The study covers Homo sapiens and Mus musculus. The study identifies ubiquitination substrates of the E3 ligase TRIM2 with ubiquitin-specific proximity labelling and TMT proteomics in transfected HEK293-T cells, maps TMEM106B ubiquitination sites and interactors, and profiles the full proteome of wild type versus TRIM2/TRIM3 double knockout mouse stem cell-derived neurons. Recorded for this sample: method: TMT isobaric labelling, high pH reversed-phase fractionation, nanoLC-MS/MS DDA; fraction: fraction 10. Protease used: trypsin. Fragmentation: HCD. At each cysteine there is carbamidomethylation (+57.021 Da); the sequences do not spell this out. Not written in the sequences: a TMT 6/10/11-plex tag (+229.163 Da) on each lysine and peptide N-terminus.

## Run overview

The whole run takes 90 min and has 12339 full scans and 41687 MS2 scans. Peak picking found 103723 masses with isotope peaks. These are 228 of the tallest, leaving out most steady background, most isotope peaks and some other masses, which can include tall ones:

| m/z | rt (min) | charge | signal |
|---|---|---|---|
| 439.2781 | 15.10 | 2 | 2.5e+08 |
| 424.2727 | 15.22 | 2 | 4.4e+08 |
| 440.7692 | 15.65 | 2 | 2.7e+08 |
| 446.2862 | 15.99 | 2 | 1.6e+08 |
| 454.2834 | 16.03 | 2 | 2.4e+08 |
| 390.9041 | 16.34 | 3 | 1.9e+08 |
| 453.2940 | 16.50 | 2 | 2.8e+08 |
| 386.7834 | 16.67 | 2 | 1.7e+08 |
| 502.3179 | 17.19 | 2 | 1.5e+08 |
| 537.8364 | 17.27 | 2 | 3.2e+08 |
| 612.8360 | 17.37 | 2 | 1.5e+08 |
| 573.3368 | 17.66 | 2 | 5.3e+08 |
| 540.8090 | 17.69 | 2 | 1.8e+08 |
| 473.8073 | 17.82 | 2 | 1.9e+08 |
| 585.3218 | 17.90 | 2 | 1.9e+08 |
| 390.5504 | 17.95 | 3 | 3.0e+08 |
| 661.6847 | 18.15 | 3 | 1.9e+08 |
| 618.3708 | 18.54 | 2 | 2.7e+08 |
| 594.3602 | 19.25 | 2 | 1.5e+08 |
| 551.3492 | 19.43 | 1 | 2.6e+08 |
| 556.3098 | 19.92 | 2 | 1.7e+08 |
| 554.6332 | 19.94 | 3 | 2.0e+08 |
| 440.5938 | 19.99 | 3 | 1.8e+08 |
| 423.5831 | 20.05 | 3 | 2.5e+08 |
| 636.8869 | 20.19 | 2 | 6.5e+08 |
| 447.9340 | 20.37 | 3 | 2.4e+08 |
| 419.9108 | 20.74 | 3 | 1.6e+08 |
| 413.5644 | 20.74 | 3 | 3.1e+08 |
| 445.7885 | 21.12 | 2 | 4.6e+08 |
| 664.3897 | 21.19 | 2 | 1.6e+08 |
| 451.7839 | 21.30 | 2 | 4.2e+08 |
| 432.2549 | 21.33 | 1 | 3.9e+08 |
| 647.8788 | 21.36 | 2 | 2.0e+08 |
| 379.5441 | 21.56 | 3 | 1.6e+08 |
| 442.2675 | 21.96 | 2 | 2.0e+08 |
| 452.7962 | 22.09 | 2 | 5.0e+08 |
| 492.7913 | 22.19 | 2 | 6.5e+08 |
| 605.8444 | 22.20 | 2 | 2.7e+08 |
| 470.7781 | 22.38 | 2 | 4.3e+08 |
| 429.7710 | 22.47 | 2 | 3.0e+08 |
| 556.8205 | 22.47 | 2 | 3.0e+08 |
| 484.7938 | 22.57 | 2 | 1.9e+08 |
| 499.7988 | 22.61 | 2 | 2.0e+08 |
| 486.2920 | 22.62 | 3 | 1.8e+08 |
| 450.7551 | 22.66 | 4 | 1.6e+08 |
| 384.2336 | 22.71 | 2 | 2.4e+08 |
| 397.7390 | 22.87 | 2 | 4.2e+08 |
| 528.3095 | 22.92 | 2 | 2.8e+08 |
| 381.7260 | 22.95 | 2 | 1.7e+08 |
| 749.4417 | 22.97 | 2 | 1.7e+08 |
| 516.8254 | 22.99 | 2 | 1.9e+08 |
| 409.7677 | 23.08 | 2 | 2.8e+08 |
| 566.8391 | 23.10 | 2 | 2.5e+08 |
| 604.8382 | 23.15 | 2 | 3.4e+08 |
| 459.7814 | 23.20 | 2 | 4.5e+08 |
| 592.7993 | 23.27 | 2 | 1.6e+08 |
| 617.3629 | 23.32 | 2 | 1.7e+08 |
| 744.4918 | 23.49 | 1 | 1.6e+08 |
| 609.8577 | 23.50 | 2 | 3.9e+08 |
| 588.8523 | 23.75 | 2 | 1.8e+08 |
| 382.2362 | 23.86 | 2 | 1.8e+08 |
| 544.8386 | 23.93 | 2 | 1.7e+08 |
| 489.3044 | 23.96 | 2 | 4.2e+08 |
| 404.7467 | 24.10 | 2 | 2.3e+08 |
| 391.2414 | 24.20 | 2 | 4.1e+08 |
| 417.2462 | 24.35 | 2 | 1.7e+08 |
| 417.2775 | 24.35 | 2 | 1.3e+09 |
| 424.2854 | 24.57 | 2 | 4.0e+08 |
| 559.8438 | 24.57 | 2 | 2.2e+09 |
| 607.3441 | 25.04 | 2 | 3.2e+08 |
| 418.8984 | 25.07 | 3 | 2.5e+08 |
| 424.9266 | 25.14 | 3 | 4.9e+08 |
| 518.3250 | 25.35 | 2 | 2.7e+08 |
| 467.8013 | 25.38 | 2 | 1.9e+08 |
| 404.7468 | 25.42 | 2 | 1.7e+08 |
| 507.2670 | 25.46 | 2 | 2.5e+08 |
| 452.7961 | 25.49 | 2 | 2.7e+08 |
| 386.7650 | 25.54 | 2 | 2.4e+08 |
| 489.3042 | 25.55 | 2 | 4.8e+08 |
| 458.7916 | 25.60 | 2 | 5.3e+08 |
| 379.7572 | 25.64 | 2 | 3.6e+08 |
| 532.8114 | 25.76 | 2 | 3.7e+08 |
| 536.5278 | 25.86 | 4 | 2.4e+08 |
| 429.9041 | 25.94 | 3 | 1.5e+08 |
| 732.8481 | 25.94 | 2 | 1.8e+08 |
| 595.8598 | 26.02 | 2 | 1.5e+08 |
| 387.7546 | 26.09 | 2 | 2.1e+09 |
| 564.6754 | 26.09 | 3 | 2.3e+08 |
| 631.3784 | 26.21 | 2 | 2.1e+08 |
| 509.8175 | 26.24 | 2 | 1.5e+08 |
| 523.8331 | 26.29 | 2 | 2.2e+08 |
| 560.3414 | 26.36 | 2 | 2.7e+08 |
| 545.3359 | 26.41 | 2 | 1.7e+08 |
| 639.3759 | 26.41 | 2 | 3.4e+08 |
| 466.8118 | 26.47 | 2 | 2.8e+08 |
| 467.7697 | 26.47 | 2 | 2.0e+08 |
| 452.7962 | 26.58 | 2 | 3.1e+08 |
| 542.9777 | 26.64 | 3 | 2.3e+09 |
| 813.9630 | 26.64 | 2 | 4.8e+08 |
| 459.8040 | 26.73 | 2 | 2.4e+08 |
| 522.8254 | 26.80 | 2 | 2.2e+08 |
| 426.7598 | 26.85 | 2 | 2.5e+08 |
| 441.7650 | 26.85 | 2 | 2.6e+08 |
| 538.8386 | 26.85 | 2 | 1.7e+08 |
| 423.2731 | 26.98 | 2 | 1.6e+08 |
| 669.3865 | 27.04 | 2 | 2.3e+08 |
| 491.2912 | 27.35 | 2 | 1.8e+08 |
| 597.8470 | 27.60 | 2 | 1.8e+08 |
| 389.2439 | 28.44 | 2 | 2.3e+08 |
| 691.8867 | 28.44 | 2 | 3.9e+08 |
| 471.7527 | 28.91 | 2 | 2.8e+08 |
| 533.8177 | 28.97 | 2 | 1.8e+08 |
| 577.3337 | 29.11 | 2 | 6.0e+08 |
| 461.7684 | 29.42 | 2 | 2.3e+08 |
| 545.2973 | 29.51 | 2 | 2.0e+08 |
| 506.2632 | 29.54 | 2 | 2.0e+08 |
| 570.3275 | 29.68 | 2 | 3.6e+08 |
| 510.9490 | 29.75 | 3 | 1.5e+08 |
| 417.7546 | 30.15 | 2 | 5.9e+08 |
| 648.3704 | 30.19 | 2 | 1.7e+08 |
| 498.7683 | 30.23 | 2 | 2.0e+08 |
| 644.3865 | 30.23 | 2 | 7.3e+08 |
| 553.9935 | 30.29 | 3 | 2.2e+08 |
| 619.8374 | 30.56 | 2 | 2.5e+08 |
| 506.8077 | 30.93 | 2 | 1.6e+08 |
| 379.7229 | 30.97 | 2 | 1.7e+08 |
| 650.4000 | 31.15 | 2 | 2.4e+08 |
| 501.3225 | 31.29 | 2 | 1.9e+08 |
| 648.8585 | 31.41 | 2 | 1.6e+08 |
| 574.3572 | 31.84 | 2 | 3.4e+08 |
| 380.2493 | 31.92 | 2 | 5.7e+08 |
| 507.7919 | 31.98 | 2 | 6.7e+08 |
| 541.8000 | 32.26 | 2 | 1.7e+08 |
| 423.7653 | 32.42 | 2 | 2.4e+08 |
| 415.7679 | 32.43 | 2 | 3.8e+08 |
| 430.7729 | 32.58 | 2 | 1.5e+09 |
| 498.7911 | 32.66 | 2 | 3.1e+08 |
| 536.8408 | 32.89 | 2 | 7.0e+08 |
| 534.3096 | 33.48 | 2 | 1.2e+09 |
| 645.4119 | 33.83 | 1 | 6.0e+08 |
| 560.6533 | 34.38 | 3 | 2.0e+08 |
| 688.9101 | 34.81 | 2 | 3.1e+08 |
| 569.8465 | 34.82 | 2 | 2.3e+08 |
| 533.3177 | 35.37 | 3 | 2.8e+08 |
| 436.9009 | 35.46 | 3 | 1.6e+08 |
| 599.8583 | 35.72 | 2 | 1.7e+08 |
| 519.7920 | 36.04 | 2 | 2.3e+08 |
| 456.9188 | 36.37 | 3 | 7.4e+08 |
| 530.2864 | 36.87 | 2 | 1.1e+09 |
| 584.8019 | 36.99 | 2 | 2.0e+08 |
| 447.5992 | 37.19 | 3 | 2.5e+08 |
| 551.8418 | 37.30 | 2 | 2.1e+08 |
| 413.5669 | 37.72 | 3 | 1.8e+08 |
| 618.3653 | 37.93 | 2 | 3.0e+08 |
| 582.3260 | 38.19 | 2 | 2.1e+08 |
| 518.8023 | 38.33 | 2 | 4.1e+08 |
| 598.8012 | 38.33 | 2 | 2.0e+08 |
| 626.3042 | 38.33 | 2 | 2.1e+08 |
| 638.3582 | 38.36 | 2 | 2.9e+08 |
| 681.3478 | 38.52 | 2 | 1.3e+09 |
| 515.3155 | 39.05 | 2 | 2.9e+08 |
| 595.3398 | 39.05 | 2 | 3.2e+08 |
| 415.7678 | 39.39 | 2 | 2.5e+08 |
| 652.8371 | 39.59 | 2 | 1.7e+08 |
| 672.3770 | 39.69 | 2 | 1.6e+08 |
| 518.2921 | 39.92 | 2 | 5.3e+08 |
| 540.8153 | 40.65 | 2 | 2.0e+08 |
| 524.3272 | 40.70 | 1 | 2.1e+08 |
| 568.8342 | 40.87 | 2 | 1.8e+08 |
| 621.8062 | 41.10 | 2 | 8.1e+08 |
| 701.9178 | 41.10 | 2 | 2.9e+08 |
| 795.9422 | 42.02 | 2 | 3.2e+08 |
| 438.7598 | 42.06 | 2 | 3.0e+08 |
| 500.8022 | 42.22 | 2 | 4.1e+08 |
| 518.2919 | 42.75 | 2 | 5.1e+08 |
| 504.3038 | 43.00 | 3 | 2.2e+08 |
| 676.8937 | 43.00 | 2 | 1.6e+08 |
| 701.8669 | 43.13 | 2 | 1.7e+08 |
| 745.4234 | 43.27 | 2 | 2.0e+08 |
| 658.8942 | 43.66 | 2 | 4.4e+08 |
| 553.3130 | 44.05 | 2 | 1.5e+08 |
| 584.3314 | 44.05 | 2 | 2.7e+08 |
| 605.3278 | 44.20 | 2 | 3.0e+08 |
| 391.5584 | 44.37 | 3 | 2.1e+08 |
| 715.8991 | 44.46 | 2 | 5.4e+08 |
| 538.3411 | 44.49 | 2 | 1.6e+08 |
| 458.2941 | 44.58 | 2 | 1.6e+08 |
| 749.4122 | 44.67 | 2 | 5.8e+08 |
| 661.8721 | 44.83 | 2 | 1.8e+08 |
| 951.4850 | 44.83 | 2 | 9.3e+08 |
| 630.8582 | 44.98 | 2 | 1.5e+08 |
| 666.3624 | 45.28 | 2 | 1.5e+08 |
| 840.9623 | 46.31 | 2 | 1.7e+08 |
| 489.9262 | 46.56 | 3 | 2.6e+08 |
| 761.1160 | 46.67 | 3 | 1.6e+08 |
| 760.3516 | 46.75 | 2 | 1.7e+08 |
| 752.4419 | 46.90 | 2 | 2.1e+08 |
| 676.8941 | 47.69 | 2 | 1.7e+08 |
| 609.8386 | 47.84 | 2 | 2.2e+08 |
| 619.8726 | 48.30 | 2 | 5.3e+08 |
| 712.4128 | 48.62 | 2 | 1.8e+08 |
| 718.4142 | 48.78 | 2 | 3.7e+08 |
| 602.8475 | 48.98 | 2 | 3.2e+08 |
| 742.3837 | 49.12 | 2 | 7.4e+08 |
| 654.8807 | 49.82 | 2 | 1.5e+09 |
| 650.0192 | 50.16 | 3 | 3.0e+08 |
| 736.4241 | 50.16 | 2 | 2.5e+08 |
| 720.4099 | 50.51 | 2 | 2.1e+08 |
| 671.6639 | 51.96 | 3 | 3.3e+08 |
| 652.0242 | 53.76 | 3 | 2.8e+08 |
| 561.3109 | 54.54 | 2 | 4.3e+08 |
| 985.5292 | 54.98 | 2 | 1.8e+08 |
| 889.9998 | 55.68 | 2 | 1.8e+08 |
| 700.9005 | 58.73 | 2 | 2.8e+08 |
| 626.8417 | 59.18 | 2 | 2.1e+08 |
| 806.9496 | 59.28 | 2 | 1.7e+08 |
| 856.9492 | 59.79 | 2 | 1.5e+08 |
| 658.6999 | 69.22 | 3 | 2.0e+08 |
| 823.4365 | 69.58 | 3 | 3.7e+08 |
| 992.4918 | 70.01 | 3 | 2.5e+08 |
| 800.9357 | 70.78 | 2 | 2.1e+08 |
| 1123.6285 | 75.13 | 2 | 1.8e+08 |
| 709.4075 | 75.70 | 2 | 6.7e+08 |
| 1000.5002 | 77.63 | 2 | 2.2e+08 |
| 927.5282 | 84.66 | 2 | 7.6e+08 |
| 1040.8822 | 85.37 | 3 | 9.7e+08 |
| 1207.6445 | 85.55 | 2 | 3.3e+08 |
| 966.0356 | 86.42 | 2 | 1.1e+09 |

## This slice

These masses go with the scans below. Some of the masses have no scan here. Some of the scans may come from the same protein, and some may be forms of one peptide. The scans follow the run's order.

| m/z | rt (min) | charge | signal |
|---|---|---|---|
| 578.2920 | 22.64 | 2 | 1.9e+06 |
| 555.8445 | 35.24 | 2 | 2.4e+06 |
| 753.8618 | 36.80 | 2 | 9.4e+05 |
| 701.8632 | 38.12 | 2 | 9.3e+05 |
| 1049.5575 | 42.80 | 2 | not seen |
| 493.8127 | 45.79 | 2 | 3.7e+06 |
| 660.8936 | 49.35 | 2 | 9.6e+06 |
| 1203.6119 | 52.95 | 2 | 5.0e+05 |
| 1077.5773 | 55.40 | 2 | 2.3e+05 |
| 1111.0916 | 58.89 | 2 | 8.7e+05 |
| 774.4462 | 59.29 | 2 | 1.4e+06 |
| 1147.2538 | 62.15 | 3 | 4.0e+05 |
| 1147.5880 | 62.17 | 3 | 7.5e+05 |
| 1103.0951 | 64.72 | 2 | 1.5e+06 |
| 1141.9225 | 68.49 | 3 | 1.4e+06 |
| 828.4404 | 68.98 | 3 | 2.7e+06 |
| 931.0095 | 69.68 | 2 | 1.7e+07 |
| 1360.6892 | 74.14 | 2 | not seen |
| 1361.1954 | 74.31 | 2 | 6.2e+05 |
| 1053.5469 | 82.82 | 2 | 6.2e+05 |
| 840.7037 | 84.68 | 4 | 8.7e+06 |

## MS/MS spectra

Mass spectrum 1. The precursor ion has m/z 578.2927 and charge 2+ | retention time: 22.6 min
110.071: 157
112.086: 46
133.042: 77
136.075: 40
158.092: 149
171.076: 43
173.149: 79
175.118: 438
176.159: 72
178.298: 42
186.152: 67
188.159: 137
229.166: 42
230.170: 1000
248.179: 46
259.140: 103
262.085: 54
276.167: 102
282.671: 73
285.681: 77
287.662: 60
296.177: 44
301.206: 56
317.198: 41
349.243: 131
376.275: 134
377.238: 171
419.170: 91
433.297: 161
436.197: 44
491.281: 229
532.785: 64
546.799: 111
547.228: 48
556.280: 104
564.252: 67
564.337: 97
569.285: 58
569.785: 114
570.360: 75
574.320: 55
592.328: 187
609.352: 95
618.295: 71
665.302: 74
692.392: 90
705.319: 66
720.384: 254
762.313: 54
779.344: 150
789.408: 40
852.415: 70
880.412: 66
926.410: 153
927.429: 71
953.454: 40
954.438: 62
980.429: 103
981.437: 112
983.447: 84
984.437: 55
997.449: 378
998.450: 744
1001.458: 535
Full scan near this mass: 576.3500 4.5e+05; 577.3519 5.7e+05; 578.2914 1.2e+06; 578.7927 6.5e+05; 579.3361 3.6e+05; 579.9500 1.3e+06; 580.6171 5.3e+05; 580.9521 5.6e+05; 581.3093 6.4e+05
Shortlist:
#1 FNTQCTR, probability 99%
From: Zinc finger CCCH domain-containing protein 14 (Zc3h14, Q8BJ05)
Peak assignments: 112.086 = imm. R-17 | 133.042 = imm. C(cam) | 158.092 = y(1)-17 | 175.118 = y(1) | 230.170 = whole tag | 259.140 = y(2)-17 | 276.167 = y(2) | 349.243 = a(1) | 377.238 = b(1) | 419.170 = y(3)-17 | 436.197 = y(3) | 491.281 = b(2) | 547.228 = y(4)-17 | 564.252 = y(4) | 564.337 = a(3) | 569.285 = parent-18^2+ | 569.785 = parent-17^2+ | 574.320 = b(3)-18 | 592.328 = b(3) | 665.302 = y(5) | 692.392 = a(4) | 720.384 = b(4) | 762.313 = y(6)-17 | 779.344 = y(6) | 880.412 = b(5)

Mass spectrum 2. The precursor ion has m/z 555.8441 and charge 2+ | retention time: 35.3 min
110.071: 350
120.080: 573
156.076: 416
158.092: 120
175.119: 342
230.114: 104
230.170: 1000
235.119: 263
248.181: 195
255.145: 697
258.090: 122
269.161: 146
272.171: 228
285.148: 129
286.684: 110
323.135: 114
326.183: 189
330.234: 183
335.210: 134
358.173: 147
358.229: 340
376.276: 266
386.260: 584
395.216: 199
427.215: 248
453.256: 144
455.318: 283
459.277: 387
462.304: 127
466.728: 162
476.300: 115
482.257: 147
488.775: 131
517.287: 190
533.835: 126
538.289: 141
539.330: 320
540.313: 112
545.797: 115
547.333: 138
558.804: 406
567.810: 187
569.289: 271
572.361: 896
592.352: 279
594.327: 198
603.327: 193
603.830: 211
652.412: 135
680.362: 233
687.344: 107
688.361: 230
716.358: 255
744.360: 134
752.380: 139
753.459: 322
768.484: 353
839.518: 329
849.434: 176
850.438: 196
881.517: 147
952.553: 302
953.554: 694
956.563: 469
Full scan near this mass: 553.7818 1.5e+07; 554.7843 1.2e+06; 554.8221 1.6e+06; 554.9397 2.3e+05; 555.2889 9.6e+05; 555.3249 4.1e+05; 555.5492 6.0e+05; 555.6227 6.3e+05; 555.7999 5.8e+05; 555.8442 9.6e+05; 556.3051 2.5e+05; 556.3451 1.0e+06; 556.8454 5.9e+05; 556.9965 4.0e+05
Shortlist:
#1 QTLPVAPR, probability 99%
From: Zinc finger CCCH domain-containing protein 14 (Zc3h14, Q8BJ05)
Peak assignments: 158.092 = y(1)-17 | 175.119 = y(1) | 230.170 = whole tag | 255.145 = y(2)-17 | 272.171 = y(2) | 326.183 = y(3)-17 | 330.234 = a(1) | 358.229 = b(1) | 459.277 = b(2) | 539.330 = y(5) | 547.333 = parent-17^2+ | 572.361 = b(3) | 652.412 = y(6) | 753.459 = y(7) | 768.484 = b(5) | 839.518 = b(6)

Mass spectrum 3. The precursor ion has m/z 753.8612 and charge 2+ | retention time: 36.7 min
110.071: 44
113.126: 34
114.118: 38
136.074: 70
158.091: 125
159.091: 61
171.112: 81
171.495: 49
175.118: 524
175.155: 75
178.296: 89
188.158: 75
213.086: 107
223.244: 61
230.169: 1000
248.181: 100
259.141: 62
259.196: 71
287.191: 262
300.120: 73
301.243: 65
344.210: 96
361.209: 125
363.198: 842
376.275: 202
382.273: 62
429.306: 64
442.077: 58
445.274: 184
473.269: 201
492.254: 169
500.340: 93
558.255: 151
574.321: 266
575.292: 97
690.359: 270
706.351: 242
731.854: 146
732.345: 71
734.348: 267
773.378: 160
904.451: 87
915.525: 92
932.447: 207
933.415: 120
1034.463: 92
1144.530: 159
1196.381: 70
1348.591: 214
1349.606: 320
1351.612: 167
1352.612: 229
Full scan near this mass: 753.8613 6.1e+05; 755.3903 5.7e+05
Shortlist:
#1 GWTCPTPDSTR, probability 99%
From: Bromodomain adjacent to zinc finger domain protein 2A (Baz2a, Q91YE5)
Peak assignments: 158.091 = y(1)-17 | 159.091 = imm. W | 175.118 = y(1) | 213.086 = int(PD) | 230.169 = whole tag | 259.141 = y(2)-17 | 259.196 = a(1) | 287.191 = b(1) | 300.120 = int(PDS) | 363.198 = y(3) | 445.274 = a(2) | 473.269 = b(2) | 558.255 = y(5)-17 | 574.321 = b(3) | 706.351 = a(4) | 734.348 = b(4) | 773.378 = y(7) | 904.451 = a(6) | 932.447 = b(6) | 933.415 = y(8) | 1034.463 = y(9) | 1144.530 = b(8)

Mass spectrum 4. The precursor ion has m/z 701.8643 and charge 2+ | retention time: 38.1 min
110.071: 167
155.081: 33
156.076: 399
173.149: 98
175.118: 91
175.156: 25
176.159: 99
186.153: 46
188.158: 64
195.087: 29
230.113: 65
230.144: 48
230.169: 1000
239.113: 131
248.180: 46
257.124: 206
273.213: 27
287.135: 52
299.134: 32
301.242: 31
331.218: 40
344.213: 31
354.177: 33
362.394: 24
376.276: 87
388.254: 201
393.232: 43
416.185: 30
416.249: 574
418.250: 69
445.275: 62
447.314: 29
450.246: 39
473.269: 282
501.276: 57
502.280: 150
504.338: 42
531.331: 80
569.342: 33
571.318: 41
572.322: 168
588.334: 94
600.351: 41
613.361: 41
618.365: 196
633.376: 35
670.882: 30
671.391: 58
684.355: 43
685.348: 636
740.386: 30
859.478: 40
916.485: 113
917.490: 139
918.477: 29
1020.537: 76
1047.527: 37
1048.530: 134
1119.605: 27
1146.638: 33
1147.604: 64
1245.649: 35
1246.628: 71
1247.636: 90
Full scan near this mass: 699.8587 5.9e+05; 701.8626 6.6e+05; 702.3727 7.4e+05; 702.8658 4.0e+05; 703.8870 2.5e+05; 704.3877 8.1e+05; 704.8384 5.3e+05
Shortlist:
#1 TSLSPGSGMVTH, probability 99%
From: Iron-responsive element-binding protein 2 (Ireb2, Q811J3)
Peak assignments: 110.071 = imm. H | 156.076 = y(1) | 230.169 = whole tag | 239.113 = y(2)-18 | 257.124 = y(2) | 299.134 = int(PGSG) | 331.218 = b(1) | 418.250 = b(2) | 531.331 = b(3) | 600.351 = b(4)-18 | 618.365 = b(4) | 859.478 = b(7) | 916.485 = b(8) | 1047.527 = b(9) | 1247.636 = b(11)

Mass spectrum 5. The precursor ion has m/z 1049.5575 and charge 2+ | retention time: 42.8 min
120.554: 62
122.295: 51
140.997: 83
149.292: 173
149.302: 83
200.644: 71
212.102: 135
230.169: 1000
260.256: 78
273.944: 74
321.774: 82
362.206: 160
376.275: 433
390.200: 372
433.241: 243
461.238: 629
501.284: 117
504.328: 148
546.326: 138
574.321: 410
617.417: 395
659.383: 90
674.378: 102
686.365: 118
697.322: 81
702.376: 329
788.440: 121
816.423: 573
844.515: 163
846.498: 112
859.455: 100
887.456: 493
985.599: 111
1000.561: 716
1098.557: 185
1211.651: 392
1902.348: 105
Shortlist:
#1 CAIQNAPNPGGGDLQK, probability 99%
From: Iron-responsive element-binding protein 2 (Ireb2, Q811J3)
Peak assignments: 212.102 = int(PN) | 230.169 = whole tag | 362.206 = a(1) | 376.275 = y(1) | 390.200 = b(1) | 433.241 = a(2) | 461.238 = b(2) | 504.328 = y(2) | 546.326 = a(3) | 574.321 = b(3) | 617.417 = y(3) | 702.376 = b(4) | 816.423 = b(5) | 887.456 = b(6) | 1000.561 = y(8) | 1098.557 = b(8) | 1211.651 = y(10)

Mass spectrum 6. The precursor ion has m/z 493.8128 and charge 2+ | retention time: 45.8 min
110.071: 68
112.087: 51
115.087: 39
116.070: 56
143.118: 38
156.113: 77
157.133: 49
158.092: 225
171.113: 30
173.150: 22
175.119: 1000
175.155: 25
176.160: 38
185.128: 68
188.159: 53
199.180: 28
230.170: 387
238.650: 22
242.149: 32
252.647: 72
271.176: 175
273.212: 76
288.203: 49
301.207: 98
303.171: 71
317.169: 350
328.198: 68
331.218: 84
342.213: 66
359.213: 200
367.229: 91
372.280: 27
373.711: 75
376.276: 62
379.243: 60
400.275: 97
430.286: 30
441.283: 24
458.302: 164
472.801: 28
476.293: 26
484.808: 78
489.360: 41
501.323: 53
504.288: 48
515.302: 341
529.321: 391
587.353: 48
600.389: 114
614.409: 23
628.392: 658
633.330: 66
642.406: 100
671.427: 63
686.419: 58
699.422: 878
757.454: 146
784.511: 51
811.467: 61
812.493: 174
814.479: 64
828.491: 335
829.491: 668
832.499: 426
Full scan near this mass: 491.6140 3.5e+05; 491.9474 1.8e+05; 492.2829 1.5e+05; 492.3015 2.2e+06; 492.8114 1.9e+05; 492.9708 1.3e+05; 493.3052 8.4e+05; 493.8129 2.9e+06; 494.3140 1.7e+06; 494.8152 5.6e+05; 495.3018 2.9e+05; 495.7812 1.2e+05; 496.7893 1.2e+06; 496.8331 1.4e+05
Shortlist:
#1 AVEIGLR, probability 90%
From: Iron-responsive element-binding protein 2 (Ireb2, Q811J3) (or a close relative)
Peak assignments: 112.087 = imm. R-17 | 143.118 = int(IG-28) | 158.092 = y(1)-17 | 171.113 = int(IG) | 175.119 = y(1) | 230.170 = whole tag | 271.176 = y(2)-17 | 273.212 = a(1) | 288.203 = y(2) | 301.207 = b(1) | 328.198 = y(3)-17 | 372.280 = a(2) | 400.275 = b(2) | 441.283 = y(4)-17 | 484.808 = parent-18^2+ | 501.323 = a(3) | 529.321 = b(3) | 587.353 = y(5) | 614.409 = a(4) | 642.406 = b(4) | 671.427 = a(5) | 686.419 = y(6) | 699.422 = b(5)

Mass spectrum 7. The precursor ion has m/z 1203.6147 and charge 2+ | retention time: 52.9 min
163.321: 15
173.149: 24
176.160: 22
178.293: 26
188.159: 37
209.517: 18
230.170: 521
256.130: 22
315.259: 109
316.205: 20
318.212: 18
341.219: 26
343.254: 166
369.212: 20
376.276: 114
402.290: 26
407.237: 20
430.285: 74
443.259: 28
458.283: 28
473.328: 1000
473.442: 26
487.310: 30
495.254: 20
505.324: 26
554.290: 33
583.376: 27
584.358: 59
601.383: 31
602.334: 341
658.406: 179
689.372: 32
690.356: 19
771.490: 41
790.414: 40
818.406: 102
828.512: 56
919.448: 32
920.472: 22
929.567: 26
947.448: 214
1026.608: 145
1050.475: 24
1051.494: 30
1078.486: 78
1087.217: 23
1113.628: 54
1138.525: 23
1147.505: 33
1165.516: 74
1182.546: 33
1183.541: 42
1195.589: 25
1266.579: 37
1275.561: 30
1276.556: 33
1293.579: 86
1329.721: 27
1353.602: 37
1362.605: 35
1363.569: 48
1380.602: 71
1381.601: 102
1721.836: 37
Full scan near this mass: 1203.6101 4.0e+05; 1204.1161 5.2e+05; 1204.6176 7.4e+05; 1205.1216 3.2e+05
Shortlist:
#1 LSGDSEEMSQSPTGLGQPK, probability 99%
From: Bromodomain adjacent to zinc finger domain protein 2A (Baz2a, Q91YE5)
Peak assignments: 230.170 = whole tag | 256.130 = int(PTG) | 315.259 = a(1) | 343.254 = b(1) | 369.212 = int(PTGL) | 376.276 = y(1) | 402.290 = a(2) | 430.285 = b(2) | 473.328 = y(2) | 487.310 = b(3) | 554.290 = int(PTGLGQ) | 583.376 = y(3)-18 | 584.358 = y(3)-17 | 601.383 = y(3) | 602.334 = b(4) | 658.406 = y(4) | 689.372 = b(5) | 771.490 = y(5) | 790.414 = a(6) | 818.406 = b(6) | 828.512 = y(6) | 919.448 = a(7) | 929.567 = y(7) | 947.448 = b(7) | 1026.608 = y(8) | 1078.486 = b(8) | 1113.628 = y(9) | 1147.505 = b(9)-18 | 1165.516 = b(9) | 1275.561 = b(10)-18 | 1276.556 = b(10)-17 | 1293.579 = b(10) | 1362.605 = b(11)-18 | 1363.569 = b(11)-17 | 1380.602 = b(11) | 1381.601 = b(11) iso1

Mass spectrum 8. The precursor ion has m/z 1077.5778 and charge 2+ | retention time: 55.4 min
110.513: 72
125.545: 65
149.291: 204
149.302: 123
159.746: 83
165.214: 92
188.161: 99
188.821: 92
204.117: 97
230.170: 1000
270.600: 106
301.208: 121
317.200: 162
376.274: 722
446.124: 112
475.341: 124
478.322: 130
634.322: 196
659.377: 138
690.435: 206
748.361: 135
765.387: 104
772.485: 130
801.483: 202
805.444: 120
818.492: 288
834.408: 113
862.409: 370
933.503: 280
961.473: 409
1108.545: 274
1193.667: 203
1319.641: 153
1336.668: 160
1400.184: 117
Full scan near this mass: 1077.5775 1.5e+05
Shortlist:
#1 STSENNVFLDQSQVK, probability 99%
From: Myoneurin (MYNN, Q9NPC7, Homo sapiens)
Peak assignments: 230.170 = whole tag | 317.200 = b(1) | 376.274 = y(1) | 475.341 = y(2) | 634.322 = b(4) | 690.435 = y(4) | 748.361 = b(5) | 818.492 = y(5) | 834.408 = a(6) | 862.409 = b(6) | 933.503 = y(6) | 961.473 = b(7) | 1108.545 = b(8) | 1193.667 = y(8) | 1319.641 = b(10)-17 | 1336.668 = b(10)

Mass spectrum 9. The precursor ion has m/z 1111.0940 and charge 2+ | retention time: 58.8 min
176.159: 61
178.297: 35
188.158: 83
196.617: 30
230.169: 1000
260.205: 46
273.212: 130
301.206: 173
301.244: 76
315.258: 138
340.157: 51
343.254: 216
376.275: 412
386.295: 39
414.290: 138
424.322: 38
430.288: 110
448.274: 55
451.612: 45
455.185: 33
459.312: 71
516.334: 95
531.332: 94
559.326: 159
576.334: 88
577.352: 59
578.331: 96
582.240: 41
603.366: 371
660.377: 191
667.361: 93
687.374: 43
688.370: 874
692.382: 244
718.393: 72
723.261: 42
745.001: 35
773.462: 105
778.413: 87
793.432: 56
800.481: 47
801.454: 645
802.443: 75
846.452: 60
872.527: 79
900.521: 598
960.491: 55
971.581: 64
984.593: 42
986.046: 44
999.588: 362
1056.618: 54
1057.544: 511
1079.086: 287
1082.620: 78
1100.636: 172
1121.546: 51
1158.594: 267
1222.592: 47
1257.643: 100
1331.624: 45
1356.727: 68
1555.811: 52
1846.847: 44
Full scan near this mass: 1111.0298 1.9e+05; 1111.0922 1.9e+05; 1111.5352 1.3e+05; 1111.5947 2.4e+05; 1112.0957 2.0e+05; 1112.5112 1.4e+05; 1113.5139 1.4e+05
Shortlist:
#1 LSEEIVVTPNQDSGM[Oxidation]K, probability 99%
From: Zinc finger CCCH domain-containing protein 14 (Zc3h14, Q8BJ05)
Peak assignments: 230.169 = whole tag | 315.258 = a(1) | 343.254 = b(1) | 376.275 = y(1) | 430.288 = b(2) | 455.185 = int(PNQD) | 459.312 = y(2)-64 | 516.334 = y(3)-64 | 531.332 = a(3) | 559.326 = b(3) | 603.366 = y(4)-64 | 660.377 = a(4) | 667.361 = y(4) | 688.370 = b(4) | 718.393 = y(5)-64 | 773.462 = a(5) | 801.454 = b(5) | 846.452 = y(6)-64 | 872.527 = a(6) | 900.521 = b(6) | 960.491 = y(7)-64 | 999.588 = b(7) | 1057.544 = y(8)-64 | 1079.086 = parent-64^2+ | 1082.620 = b(8)-18 | 1100.636 = b(8) | 1121.546 = y(8) | 1158.594 = y(9)-64 | 1222.592 = y(9) | 1356.727 = y(11)-64

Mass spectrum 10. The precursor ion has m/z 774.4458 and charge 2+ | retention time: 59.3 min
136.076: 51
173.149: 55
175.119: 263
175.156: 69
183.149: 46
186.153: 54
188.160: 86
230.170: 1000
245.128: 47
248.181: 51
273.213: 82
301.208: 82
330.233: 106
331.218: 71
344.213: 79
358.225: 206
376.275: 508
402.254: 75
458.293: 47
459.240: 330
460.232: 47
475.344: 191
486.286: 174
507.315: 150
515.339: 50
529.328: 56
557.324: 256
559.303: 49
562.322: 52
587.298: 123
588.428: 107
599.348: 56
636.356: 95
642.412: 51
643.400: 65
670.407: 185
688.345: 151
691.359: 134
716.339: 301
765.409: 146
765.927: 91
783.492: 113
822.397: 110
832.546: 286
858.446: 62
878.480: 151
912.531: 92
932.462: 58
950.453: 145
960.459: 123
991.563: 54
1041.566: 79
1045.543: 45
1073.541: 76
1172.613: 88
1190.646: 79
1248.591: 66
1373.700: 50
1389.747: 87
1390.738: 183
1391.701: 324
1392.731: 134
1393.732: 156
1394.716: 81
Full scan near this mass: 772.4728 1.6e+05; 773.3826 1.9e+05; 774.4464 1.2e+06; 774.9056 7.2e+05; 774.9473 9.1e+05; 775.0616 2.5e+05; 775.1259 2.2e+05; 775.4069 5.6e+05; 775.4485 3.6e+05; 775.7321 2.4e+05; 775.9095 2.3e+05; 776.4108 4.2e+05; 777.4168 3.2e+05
Shortlist:
#1 QQAILEEMK, probability 99%
From: Bromodomain adjacent to zinc finger domain protein 2A (Baz2a, Q91YE5)
Peak assignments: 230.170 = whole tag | 330.233 = a(1) | 358.225 = b(1) | 376.275 = y(1) | 458.293 = a(2) | 486.286 = b(2) | 507.315 = y(2) | 529.328 = a(3) | 557.324 = b(3) | 636.356 = y(3) | 642.412 = a(4) | 670.407 = b(4) | 765.409 = y(4) | 765.927 = parent-17^2+ | 783.492 = b(5) | 878.480 = y(5) | 912.531 = b(6) | 991.563 = y(6) | 1041.566 = b(7) | 1172.613 = b(8) | 1190.646 = y(8)

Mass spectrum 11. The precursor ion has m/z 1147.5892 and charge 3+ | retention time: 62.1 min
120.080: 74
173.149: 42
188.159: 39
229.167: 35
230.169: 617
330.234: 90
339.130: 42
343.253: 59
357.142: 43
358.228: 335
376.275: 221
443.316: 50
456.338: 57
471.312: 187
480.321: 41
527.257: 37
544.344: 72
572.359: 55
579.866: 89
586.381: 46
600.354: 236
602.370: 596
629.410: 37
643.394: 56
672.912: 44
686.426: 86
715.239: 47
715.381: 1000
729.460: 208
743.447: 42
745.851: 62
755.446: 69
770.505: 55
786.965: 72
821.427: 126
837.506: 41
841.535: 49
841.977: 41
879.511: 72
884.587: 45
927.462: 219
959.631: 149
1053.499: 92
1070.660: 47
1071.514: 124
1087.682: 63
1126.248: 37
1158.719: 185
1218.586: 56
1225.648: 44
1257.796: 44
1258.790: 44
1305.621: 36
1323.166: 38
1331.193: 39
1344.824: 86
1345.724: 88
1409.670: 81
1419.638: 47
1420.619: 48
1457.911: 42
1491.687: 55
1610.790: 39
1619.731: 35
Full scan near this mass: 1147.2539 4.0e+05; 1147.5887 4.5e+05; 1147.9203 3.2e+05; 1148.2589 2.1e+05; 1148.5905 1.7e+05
Shortlist:
#1 QLEDPDGSFSNAEM[Oxidation]TDLSVAQKPEK picked at isotope +1, probability 99%
From: Zinc finger CCCH domain-containing protein 14 (Zc3h14, Q8BJ05)
Peak assignments: 120.080 = imm. F | 230.169 = whole tag | 330.234 = a(1) | 357.142 = int(PDGS) | 358.228 = b(1) | 376.275 = y(1) | 443.316 = a(2) | 471.312 = b(2) | 480.321 = y(4)^2+ | 544.344 = y(5)^2+ | 572.359 = a(3) | 579.866 = y(6)^2+ | 600.354 = b(3) | 602.370 = y(3) | 629.410 = y(7)^2+ | 672.912 = y(8)^2+ | 715.381 = b(4) | 729.460 = y(9)^2+ | 786.965 = y(10)^2+ | 837.506 = y(11)^2+ | 927.462 = b(6) | 959.631 = y(4) | 1053.499 = b(8)-18 | 1070.660 = y(5)-17 | 1071.514 = b(8) | 1087.682 = y(5) | 1158.719 = y(6) | 1218.586 = b(9) | 1257.796 = y(7) | 1258.790 = y(7) iso1 | 1305.621 = b(10) | 1344.824 = y(8) | 1419.638 = b(11) | 1457.911 = y(9) | 1619.731 = b(13)

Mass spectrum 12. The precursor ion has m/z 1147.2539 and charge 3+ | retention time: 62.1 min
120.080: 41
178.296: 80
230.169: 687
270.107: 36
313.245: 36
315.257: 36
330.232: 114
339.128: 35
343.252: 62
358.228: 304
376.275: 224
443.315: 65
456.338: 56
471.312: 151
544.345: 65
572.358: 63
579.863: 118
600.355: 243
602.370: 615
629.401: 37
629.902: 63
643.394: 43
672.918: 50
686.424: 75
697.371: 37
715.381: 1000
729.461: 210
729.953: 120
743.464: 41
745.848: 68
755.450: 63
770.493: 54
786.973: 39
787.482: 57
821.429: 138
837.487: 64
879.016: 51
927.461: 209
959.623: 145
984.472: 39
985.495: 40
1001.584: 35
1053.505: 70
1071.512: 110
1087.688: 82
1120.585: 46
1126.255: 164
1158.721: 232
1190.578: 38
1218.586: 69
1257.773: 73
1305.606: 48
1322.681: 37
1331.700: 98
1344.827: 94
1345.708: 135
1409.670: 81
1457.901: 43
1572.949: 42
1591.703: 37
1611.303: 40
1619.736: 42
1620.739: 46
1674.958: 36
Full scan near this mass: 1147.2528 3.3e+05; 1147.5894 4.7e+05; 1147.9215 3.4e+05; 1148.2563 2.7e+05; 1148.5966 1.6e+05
Shortlist:
#1 QLEDPDGSFSNAEM[Oxidation]TDLSVAQKPEK, probability 99%
From: Zinc finger CCCH domain-containing protein 14 (Zc3h14, Q8BJ05)
Peak assignments: 120.080 = imm. F | 230.169 = whole tag | 270.107 = int(PDG) | 330.232 = a(1) | 358.228 = b(1) | 376.275 = y(1) | 443.315 = a(2) | 471.312 = b(2) | 544.345 = y(5)^2+ | 572.358 = a(3) | 579.863 = y(6)^2+ | 600.355 = b(3) | 602.370 = y(3) | 629.401 = y(7)^2+ | 672.918 = y(8)^2+ | 697.371 = b(4)-18 | 715.381 = b(4) | 729.461 = y(9)^2+ | 786.973 = y(10)^2+ | 787.482 = y(10)^2+ iso1 | 837.487 = y(11)^2+ | 927.461 = b(6) | 959.623 = y(4) | 984.472 = b(7) | 1053.505 = b(8)-18 | 1071.512 = b(8) | 1087.688 = y(5) | 1158.721 = y(6) | 1218.586 = b(9) | 1257.773 = y(7) | 1305.606 = b(10) | 1344.827 = y(8) | 1457.901 = y(9) | 1572.949 = y(10) | 1619.736 = b(13) | 1620.739 = b(13) iso1

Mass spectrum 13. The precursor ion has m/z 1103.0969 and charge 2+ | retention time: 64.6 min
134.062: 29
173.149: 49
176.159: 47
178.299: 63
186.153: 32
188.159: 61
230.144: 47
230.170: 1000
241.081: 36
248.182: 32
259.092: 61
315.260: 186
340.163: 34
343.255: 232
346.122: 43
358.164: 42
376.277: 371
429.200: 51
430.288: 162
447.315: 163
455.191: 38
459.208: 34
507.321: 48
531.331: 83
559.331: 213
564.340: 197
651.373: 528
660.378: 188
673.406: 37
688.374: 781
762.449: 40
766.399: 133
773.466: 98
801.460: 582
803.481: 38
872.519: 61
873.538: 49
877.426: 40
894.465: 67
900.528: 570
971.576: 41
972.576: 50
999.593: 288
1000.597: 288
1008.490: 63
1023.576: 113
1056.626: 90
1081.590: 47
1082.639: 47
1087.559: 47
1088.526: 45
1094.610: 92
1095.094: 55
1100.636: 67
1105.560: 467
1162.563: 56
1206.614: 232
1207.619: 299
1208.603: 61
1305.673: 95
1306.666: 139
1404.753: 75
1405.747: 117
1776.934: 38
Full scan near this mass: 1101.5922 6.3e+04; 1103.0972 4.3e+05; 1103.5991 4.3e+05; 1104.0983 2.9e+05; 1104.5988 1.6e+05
Against scan 9, this peptide measures about 15.99 Da lighter. The peaks in common include scan 9's b(2), b(3), b(4), b(5), b(6), b(7), b(8) and y(1). Moved by the same mass: scan 9's y(4) to 651.373, y(8) to 1105.560, y(9) to 1206.614.
Shortlist:
#1 LSEEIVVTPNQDSGMK, probability 99%
From: Zinc finger CCCH domain-containing protein 14 (Zc3h14, Q8BJ05)
Peak assignments: 230.170 = whole tag | 241.081 = int(EE-18) | 259.092 = int(EE) | 315.260 = a(1) | 340.163 = int(PNQ) | 343.255 = b(1) | 376.277 = y(1) | 430.288 = b(2) | 455.191 = int(PNQD) | 459.208 = int(SEEI) | 507.321 = y(2) | 531.331 = a(3) | 559.331 = b(3) | 564.340 = y(3) | 651.373 = y(4) | 660.378 = a(4) | 688.374 = b(4) | 766.399 = y(5) | 773.466 = a(5) | 801.460 = b(5) | 877.426 = y(6)-17 | 894.465 = y(6) | 900.528 = b(6) | 999.593 = b(7) | 1000.597 = b(7) iso1 | 1008.490 = y(7) | 1082.639 = b(8)-18 | 1087.559 = y(8)-18 | 1088.526 = y(8)-17 | 1100.636 = b(8) | 1105.560 = y(8) | 1206.614 = y(9) | 1207.619 = y(9) iso1 | 1305.673 = y(10) | 1306.666 = y(10) iso1 | 1404.753 = y(11) | 1405.747 = y(11) iso1

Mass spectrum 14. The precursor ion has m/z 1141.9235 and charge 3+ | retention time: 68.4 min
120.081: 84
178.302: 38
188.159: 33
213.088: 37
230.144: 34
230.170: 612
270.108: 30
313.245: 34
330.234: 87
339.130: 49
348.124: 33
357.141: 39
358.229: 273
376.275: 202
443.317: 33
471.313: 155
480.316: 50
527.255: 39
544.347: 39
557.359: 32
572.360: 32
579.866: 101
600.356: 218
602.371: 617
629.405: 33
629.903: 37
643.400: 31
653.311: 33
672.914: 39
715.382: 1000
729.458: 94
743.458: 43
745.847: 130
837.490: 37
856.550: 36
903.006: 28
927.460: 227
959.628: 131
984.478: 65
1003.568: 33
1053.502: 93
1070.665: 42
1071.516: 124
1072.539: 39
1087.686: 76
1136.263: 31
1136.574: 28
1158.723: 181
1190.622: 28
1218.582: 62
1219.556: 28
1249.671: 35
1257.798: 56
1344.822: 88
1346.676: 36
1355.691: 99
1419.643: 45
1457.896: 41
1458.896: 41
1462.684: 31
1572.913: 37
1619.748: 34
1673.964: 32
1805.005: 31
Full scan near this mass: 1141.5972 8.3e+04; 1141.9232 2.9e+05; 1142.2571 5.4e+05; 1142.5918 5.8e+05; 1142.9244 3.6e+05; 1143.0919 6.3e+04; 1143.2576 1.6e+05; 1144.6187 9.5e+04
Compared with scan 12, this peptide measures about 15.99 Da lighter. Recurring here: that scan's y(6)^2+, y(7), y(7)^2+, y(8), y(8)^2+, y(9), y(9)^2+ and y(11)^2+.
Shortlist:
#1 QLEDPDGSFSNAEMTDLSVAQKPEK, probability 99%
From: Zinc finger CCCH domain-containing protein 14 (Zc3h14, Q8BJ05)
Peak assignments: 120.081 = imm. F | 213.088 = int(DP) | 230.170 = whole tag | 270.108 = int(PDG) | 330.234 = a(1) | 348.124 = int(MTD) | 357.141 = int(PDGS) | 358.229 = b(1) | 376.275 = y(1) | 443.317 = a(2) | 471.313 = b(2) | 480.316 = y(4)^2+ | 544.347 = y(5)^2+ | 557.359 = int(AQK) | 572.360 = a(3) | 579.866 = y(6)^2+ | 600.356 = b(3) | 602.371 = y(3) | 629.405 = y(7)^2+ | 629.903 = y(7)^2+ iso1 | 672.914 = y(8)^2+ | 715.382 = b(4) | 729.458 = y(9)^2+ | 837.490 = y(11)^2+ | 903.006 = y(12)^2+ | 927.460 = b(6) | 959.628 = y(4) | 984.478 = b(7) | 1053.502 = b(8)-18 | 1070.665 = y(5)-17 | 1071.516 = b(8) | 1087.686 = y(5) | 1158.723 = y(6) | 1218.582 = b(9) | 1257.798 = y(7) | 1344.822 = y(8) | 1346.676 = y(21)-17^2+ | 1419.643 = b(11) | 1457.896 = y(9) | 1458.896 = y(9) iso1 | 1619.748 = b(13) | 1673.964 = y(11) | 1805.005 = y(12)

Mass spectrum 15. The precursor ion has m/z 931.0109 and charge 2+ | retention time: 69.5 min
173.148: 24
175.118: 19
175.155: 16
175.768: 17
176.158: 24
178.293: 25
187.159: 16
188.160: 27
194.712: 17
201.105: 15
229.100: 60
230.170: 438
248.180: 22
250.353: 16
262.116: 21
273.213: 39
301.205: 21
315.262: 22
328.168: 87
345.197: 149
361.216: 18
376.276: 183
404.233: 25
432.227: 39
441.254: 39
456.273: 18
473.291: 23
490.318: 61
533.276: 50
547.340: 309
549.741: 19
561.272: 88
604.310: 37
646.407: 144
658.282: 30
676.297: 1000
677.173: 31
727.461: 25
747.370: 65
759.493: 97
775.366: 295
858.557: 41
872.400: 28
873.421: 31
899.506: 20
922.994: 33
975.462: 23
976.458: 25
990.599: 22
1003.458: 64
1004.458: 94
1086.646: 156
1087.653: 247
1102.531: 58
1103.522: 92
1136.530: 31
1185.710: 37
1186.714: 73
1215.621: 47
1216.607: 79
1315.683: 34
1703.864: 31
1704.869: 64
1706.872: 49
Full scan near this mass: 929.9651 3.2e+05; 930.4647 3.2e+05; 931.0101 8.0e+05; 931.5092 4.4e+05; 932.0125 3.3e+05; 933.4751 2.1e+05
Shortlist:
#1 DSEDVPMVLVGNK, probability 99%
From: GTPase KRas (Kras, P32883)
Peak assignments: 201.105 = int(PM-28) | 229.100 = int(PM) | 230.170 = whole tag | 328.168 = int(VPM) | 345.197 = b(1) | 376.276 = y(1) | 404.233 = a(2) | 432.227 = b(2) | 441.254 = int(PMVL) | 473.291 = y(2)-17 | 490.318 = y(2) | 533.276 = a(3) | 547.340 = y(3) | 561.272 = b(3) | 646.407 = y(4) | 658.282 = b(4)-18 | 676.297 = b(4) | 747.370 = a(5) | 759.493 = y(5) | 775.366 = b(5) | 858.557 = y(6) | 975.462 = a(7) | 976.458 = a(7) iso1 | 1003.458 = b(7) | 1086.646 = y(8) | 1102.531 = b(8) | 1185.710 = y(9) | 1215.621 = b(9)

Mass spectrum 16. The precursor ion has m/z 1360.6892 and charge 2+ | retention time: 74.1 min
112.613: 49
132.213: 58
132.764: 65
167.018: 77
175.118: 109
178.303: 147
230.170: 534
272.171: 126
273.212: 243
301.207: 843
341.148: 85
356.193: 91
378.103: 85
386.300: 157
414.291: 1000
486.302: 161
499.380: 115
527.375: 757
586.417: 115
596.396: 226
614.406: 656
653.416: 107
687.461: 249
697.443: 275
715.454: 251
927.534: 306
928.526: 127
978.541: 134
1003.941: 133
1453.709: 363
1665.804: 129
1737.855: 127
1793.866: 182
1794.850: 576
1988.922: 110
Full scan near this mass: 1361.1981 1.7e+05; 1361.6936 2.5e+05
Shortlist:
#1 ALLSTPN[Deamidated]GAPDGTSTEISYEITPR, probability 90%
From: Bromodomain adjacent to zinc finger domain protein 2A (Baz2a, Q91YE5)
Peak assignments: 175.118 = y(1) | 230.170 = whole tag | 272.171 = y(2) | 273.212 = a(1) | 301.207 = b(1) | 341.148 = int(PN[Deamidated]GA) | 356.193 = y(3)-17 | 386.300 = a(2) | 414.291 = b(2) | 486.302 = y(4) | 499.380 = a(3) | 527.375 = b(3) | 596.396 = b(4)-18 | 614.406 = b(4) | 687.461 = a(5) | 697.443 = b(5)-18 | 715.454 = b(5) | 927.534 = b(7) | 1453.709 = y(13) | 1665.804 = y(15) | 1793.866 = y(17) | 1988.922 = y(19)-17

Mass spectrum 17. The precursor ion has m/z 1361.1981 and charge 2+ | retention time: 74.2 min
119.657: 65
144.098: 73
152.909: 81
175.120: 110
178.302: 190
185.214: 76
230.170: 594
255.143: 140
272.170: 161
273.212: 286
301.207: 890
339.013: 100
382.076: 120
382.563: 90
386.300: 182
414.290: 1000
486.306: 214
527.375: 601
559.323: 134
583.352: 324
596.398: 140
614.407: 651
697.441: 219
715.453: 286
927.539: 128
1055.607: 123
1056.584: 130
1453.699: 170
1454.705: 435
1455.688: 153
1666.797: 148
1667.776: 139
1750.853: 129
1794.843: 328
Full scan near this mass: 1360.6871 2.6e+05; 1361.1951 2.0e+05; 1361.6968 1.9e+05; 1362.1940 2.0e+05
Shortlist:
#1 ALLSTPN[Deamidated]GAPDGTSTEISYEITPR picked at isotope +1, probability 90%
From: Bromodomain adjacent to zinc finger domain protein 2A (Baz2a, Q91YE5)
Peak assignments: 175.120 = y(1) | 230.170 = whole tag | 255.143 = y(2)-17 | 272.170 = y(2) | 273.212 = a(1) | 301.207 = b(1) | 386.300 = a(2) | 414.290 = b(2) | 486.306 = y(4) | 527.375 = b(3) | 596.398 = b(4)-18 | 614.407 = b(4) | 697.441 = b(5)-18 | 715.453 = b(5) | 927.539 = b(7) | 1055.607 = b(9) | 1453.699 = y(13) | 1454.705 = y(13) iso1

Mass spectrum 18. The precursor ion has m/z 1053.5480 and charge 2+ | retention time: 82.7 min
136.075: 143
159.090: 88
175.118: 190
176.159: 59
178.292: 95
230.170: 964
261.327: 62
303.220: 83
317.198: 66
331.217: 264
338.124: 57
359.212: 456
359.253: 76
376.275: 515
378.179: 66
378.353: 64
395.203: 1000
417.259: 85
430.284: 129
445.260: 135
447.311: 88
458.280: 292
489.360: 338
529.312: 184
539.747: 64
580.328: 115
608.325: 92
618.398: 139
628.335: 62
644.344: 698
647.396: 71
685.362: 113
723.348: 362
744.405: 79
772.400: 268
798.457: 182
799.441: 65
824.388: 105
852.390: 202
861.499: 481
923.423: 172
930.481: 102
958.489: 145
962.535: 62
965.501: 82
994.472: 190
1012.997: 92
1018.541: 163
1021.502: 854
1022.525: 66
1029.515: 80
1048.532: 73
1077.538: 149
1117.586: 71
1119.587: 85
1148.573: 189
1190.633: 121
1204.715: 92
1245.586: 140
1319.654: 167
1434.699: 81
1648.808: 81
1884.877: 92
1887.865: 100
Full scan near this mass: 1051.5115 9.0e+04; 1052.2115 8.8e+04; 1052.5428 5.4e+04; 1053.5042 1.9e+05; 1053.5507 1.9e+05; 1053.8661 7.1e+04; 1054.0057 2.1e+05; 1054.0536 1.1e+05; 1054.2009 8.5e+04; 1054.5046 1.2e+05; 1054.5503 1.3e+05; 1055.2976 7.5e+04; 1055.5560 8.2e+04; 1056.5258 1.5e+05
Shortlist:
#1 EVADQWATDGWELK, probability 99%
From: Calmegin (Clgn, P52194)
Peak assignments: 159.090 = imm. W | 230.170 = whole tag | 331.217 = a(1) | 359.212 = b(1) | 359.253 = y(1)-17 | 376.275 = y(1) | 430.284 = a(2) | 458.280 = b(2) | 489.360 = y(2) | 529.312 = b(3) | 618.398 = y(3) | 644.344 = b(4) | 744.405 = a(5) | 772.400 = b(5) | 861.499 = y(5) | 930.481 = a(6) | 958.489 = b(6) | 1029.515 = b(7) | 1245.586 = b(9) | 1648.808 = y(12)

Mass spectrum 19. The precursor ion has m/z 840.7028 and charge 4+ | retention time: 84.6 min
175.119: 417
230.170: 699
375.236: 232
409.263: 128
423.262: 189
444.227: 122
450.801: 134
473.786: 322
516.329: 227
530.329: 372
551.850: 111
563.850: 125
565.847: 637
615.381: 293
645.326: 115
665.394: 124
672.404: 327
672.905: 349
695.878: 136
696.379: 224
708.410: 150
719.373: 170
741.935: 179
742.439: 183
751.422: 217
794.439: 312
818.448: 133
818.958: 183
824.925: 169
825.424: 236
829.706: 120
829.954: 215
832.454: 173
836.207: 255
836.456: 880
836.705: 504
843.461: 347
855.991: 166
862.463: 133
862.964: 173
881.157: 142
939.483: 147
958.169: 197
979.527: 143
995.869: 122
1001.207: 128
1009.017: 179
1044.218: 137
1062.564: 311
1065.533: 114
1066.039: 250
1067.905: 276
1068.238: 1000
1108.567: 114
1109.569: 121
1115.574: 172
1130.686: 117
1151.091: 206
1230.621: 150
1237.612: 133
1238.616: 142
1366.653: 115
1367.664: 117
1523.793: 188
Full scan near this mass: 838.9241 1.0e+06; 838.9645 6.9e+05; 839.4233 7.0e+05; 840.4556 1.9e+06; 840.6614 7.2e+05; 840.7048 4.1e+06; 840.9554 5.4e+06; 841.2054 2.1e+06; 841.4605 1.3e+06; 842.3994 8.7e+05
Shortlist:
#1 EKETLAVNYEKEEEFLTNELSR picked at isotope +1, probability 80%
#2 EKETLAVN[Deamidated]YEKEEEFLTNELSR, probability 5%
#3 something unlisted, probability 15%
From: Coiled-coil domain-containing protein 6 (Ccdc6, D3YZP9)
Peak assignments (best match): 175.119 = y(1) | 230.170 = whole tag | 375.236 = y(3) | 423.262 = b(3)^2+ | 473.786 = b(4)^2+ | 530.329 = b(5)^2+ | 565.847 = b(6)^2+ | 615.381 = b(7)^2+ | 672.404 = b(8)^2+ | 672.905 = b(8)^2+ iso1 | 719.373 = y(6) | 818.448 = b(10)^2+ | 832.454 = y(7) | 836.207 = parent-17^4+ | 836.456 = parent-17^4+ iso1 | 836.705 = parent-17^4+ iso2 | 862.463 = y(12)^2+ | 862.964 = y(12)^2+ iso1 | 979.527 = y(8) | 1065.533 = y(15)^2+ | 1066.039 = y(15)^2+ iso1 | 1108.567 = y(9) | 1109.569 = y(9) iso1 | 1130.686 = b(6) | 1237.612 = y(10) | 1238.616 = y(10) iso1 | 1366.653 = y(11) | 1367.664 = y(11) iso1

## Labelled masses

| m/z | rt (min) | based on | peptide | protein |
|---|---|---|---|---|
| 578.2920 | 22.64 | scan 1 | FNTQCTR | Zc3h14 |
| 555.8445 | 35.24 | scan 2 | QTLPVAPR | Zc3h14 |
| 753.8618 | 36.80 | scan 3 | GWTCPTPDSTR | Baz2a |
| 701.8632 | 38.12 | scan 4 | TSLSPGSGMVTH | Ireb2 |
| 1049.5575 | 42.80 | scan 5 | CAIQNAPNPGGGDLQK | Ireb2 |
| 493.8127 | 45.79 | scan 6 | AVEIGLR | Ireb2 (or a close relative) |
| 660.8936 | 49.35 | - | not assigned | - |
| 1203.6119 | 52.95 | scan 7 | LSGDSEEMSQSPTGLGQPK | Baz2a |
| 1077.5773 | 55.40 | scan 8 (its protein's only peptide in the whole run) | STSENNVFLDQSQVK | MYNN (rests on one peptide) |
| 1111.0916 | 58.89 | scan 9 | LSEEIVVTPNQDSGM[Oxidation]K | Zc3h14 |
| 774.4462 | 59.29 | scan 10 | QQAILEEMK | Baz2a |
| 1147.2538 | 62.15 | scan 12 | QLEDPDGSFSNAEM[Oxidation]TDLSVAQKPEK | Zc3h14 |
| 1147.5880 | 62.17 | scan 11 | QLEDPDGSFSNAEM[Oxidation]TDLSVAQKPEK picked at isotope +1 | Zc3h14 |
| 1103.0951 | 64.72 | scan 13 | LSEEIVVTPNQDSGMK | Zc3h14 |
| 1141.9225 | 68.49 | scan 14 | QLEDPDGSFSNAEMTDLSVAQKPEK | Zc3h14 |
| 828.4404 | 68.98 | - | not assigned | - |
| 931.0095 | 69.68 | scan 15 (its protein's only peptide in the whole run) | DSEDVPMVLVGNK | Kras (rests on one peptide) |
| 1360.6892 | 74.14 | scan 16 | ALLSTPN[Deamidated]GAPDGTSTEISYEITPR | Baz2a |
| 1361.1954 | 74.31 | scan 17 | ALLSTPN[Deamidated]GAPDGTSTEISYEITPR picked at isotope +1 | Baz2a |
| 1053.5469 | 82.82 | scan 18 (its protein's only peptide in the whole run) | EVADQWATDGWELK | Clgn (rests on one peptide) |
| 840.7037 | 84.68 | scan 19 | EKETLAVNYEKEEEFLTNELSR picked at isotope +1 (uncertain) | Ccdc6 |

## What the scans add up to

- Scans 1, 2, 9, 11, 12, 13 and 14: 4 peptides of Zinc finger CCCH domain-containing protein 14 (Zc3h14, Q8BJ05). These scans cover residues 379-386, 474-489, 572-596 and 702-708 of its 735 residues.
- Scans 3, 7, 10, 16 and 17: 4 peptides of Bromodomain adjacent to zinc finger domain protein 2A (Baz2a, Q91YE5). These scans cover residues 804-812, 1373-1391, 1523-1533 and 1603-1626 of its 1889 residues.
- Scans 4, 5 and 6: 3 peptides of Iron-responsive element-binding protein 2 (Ireb2, Q811J3). These scans cover residues 138-153, 531-537 and 544-555 of its 963 residues. 1 of the peptides could also come from a close relative.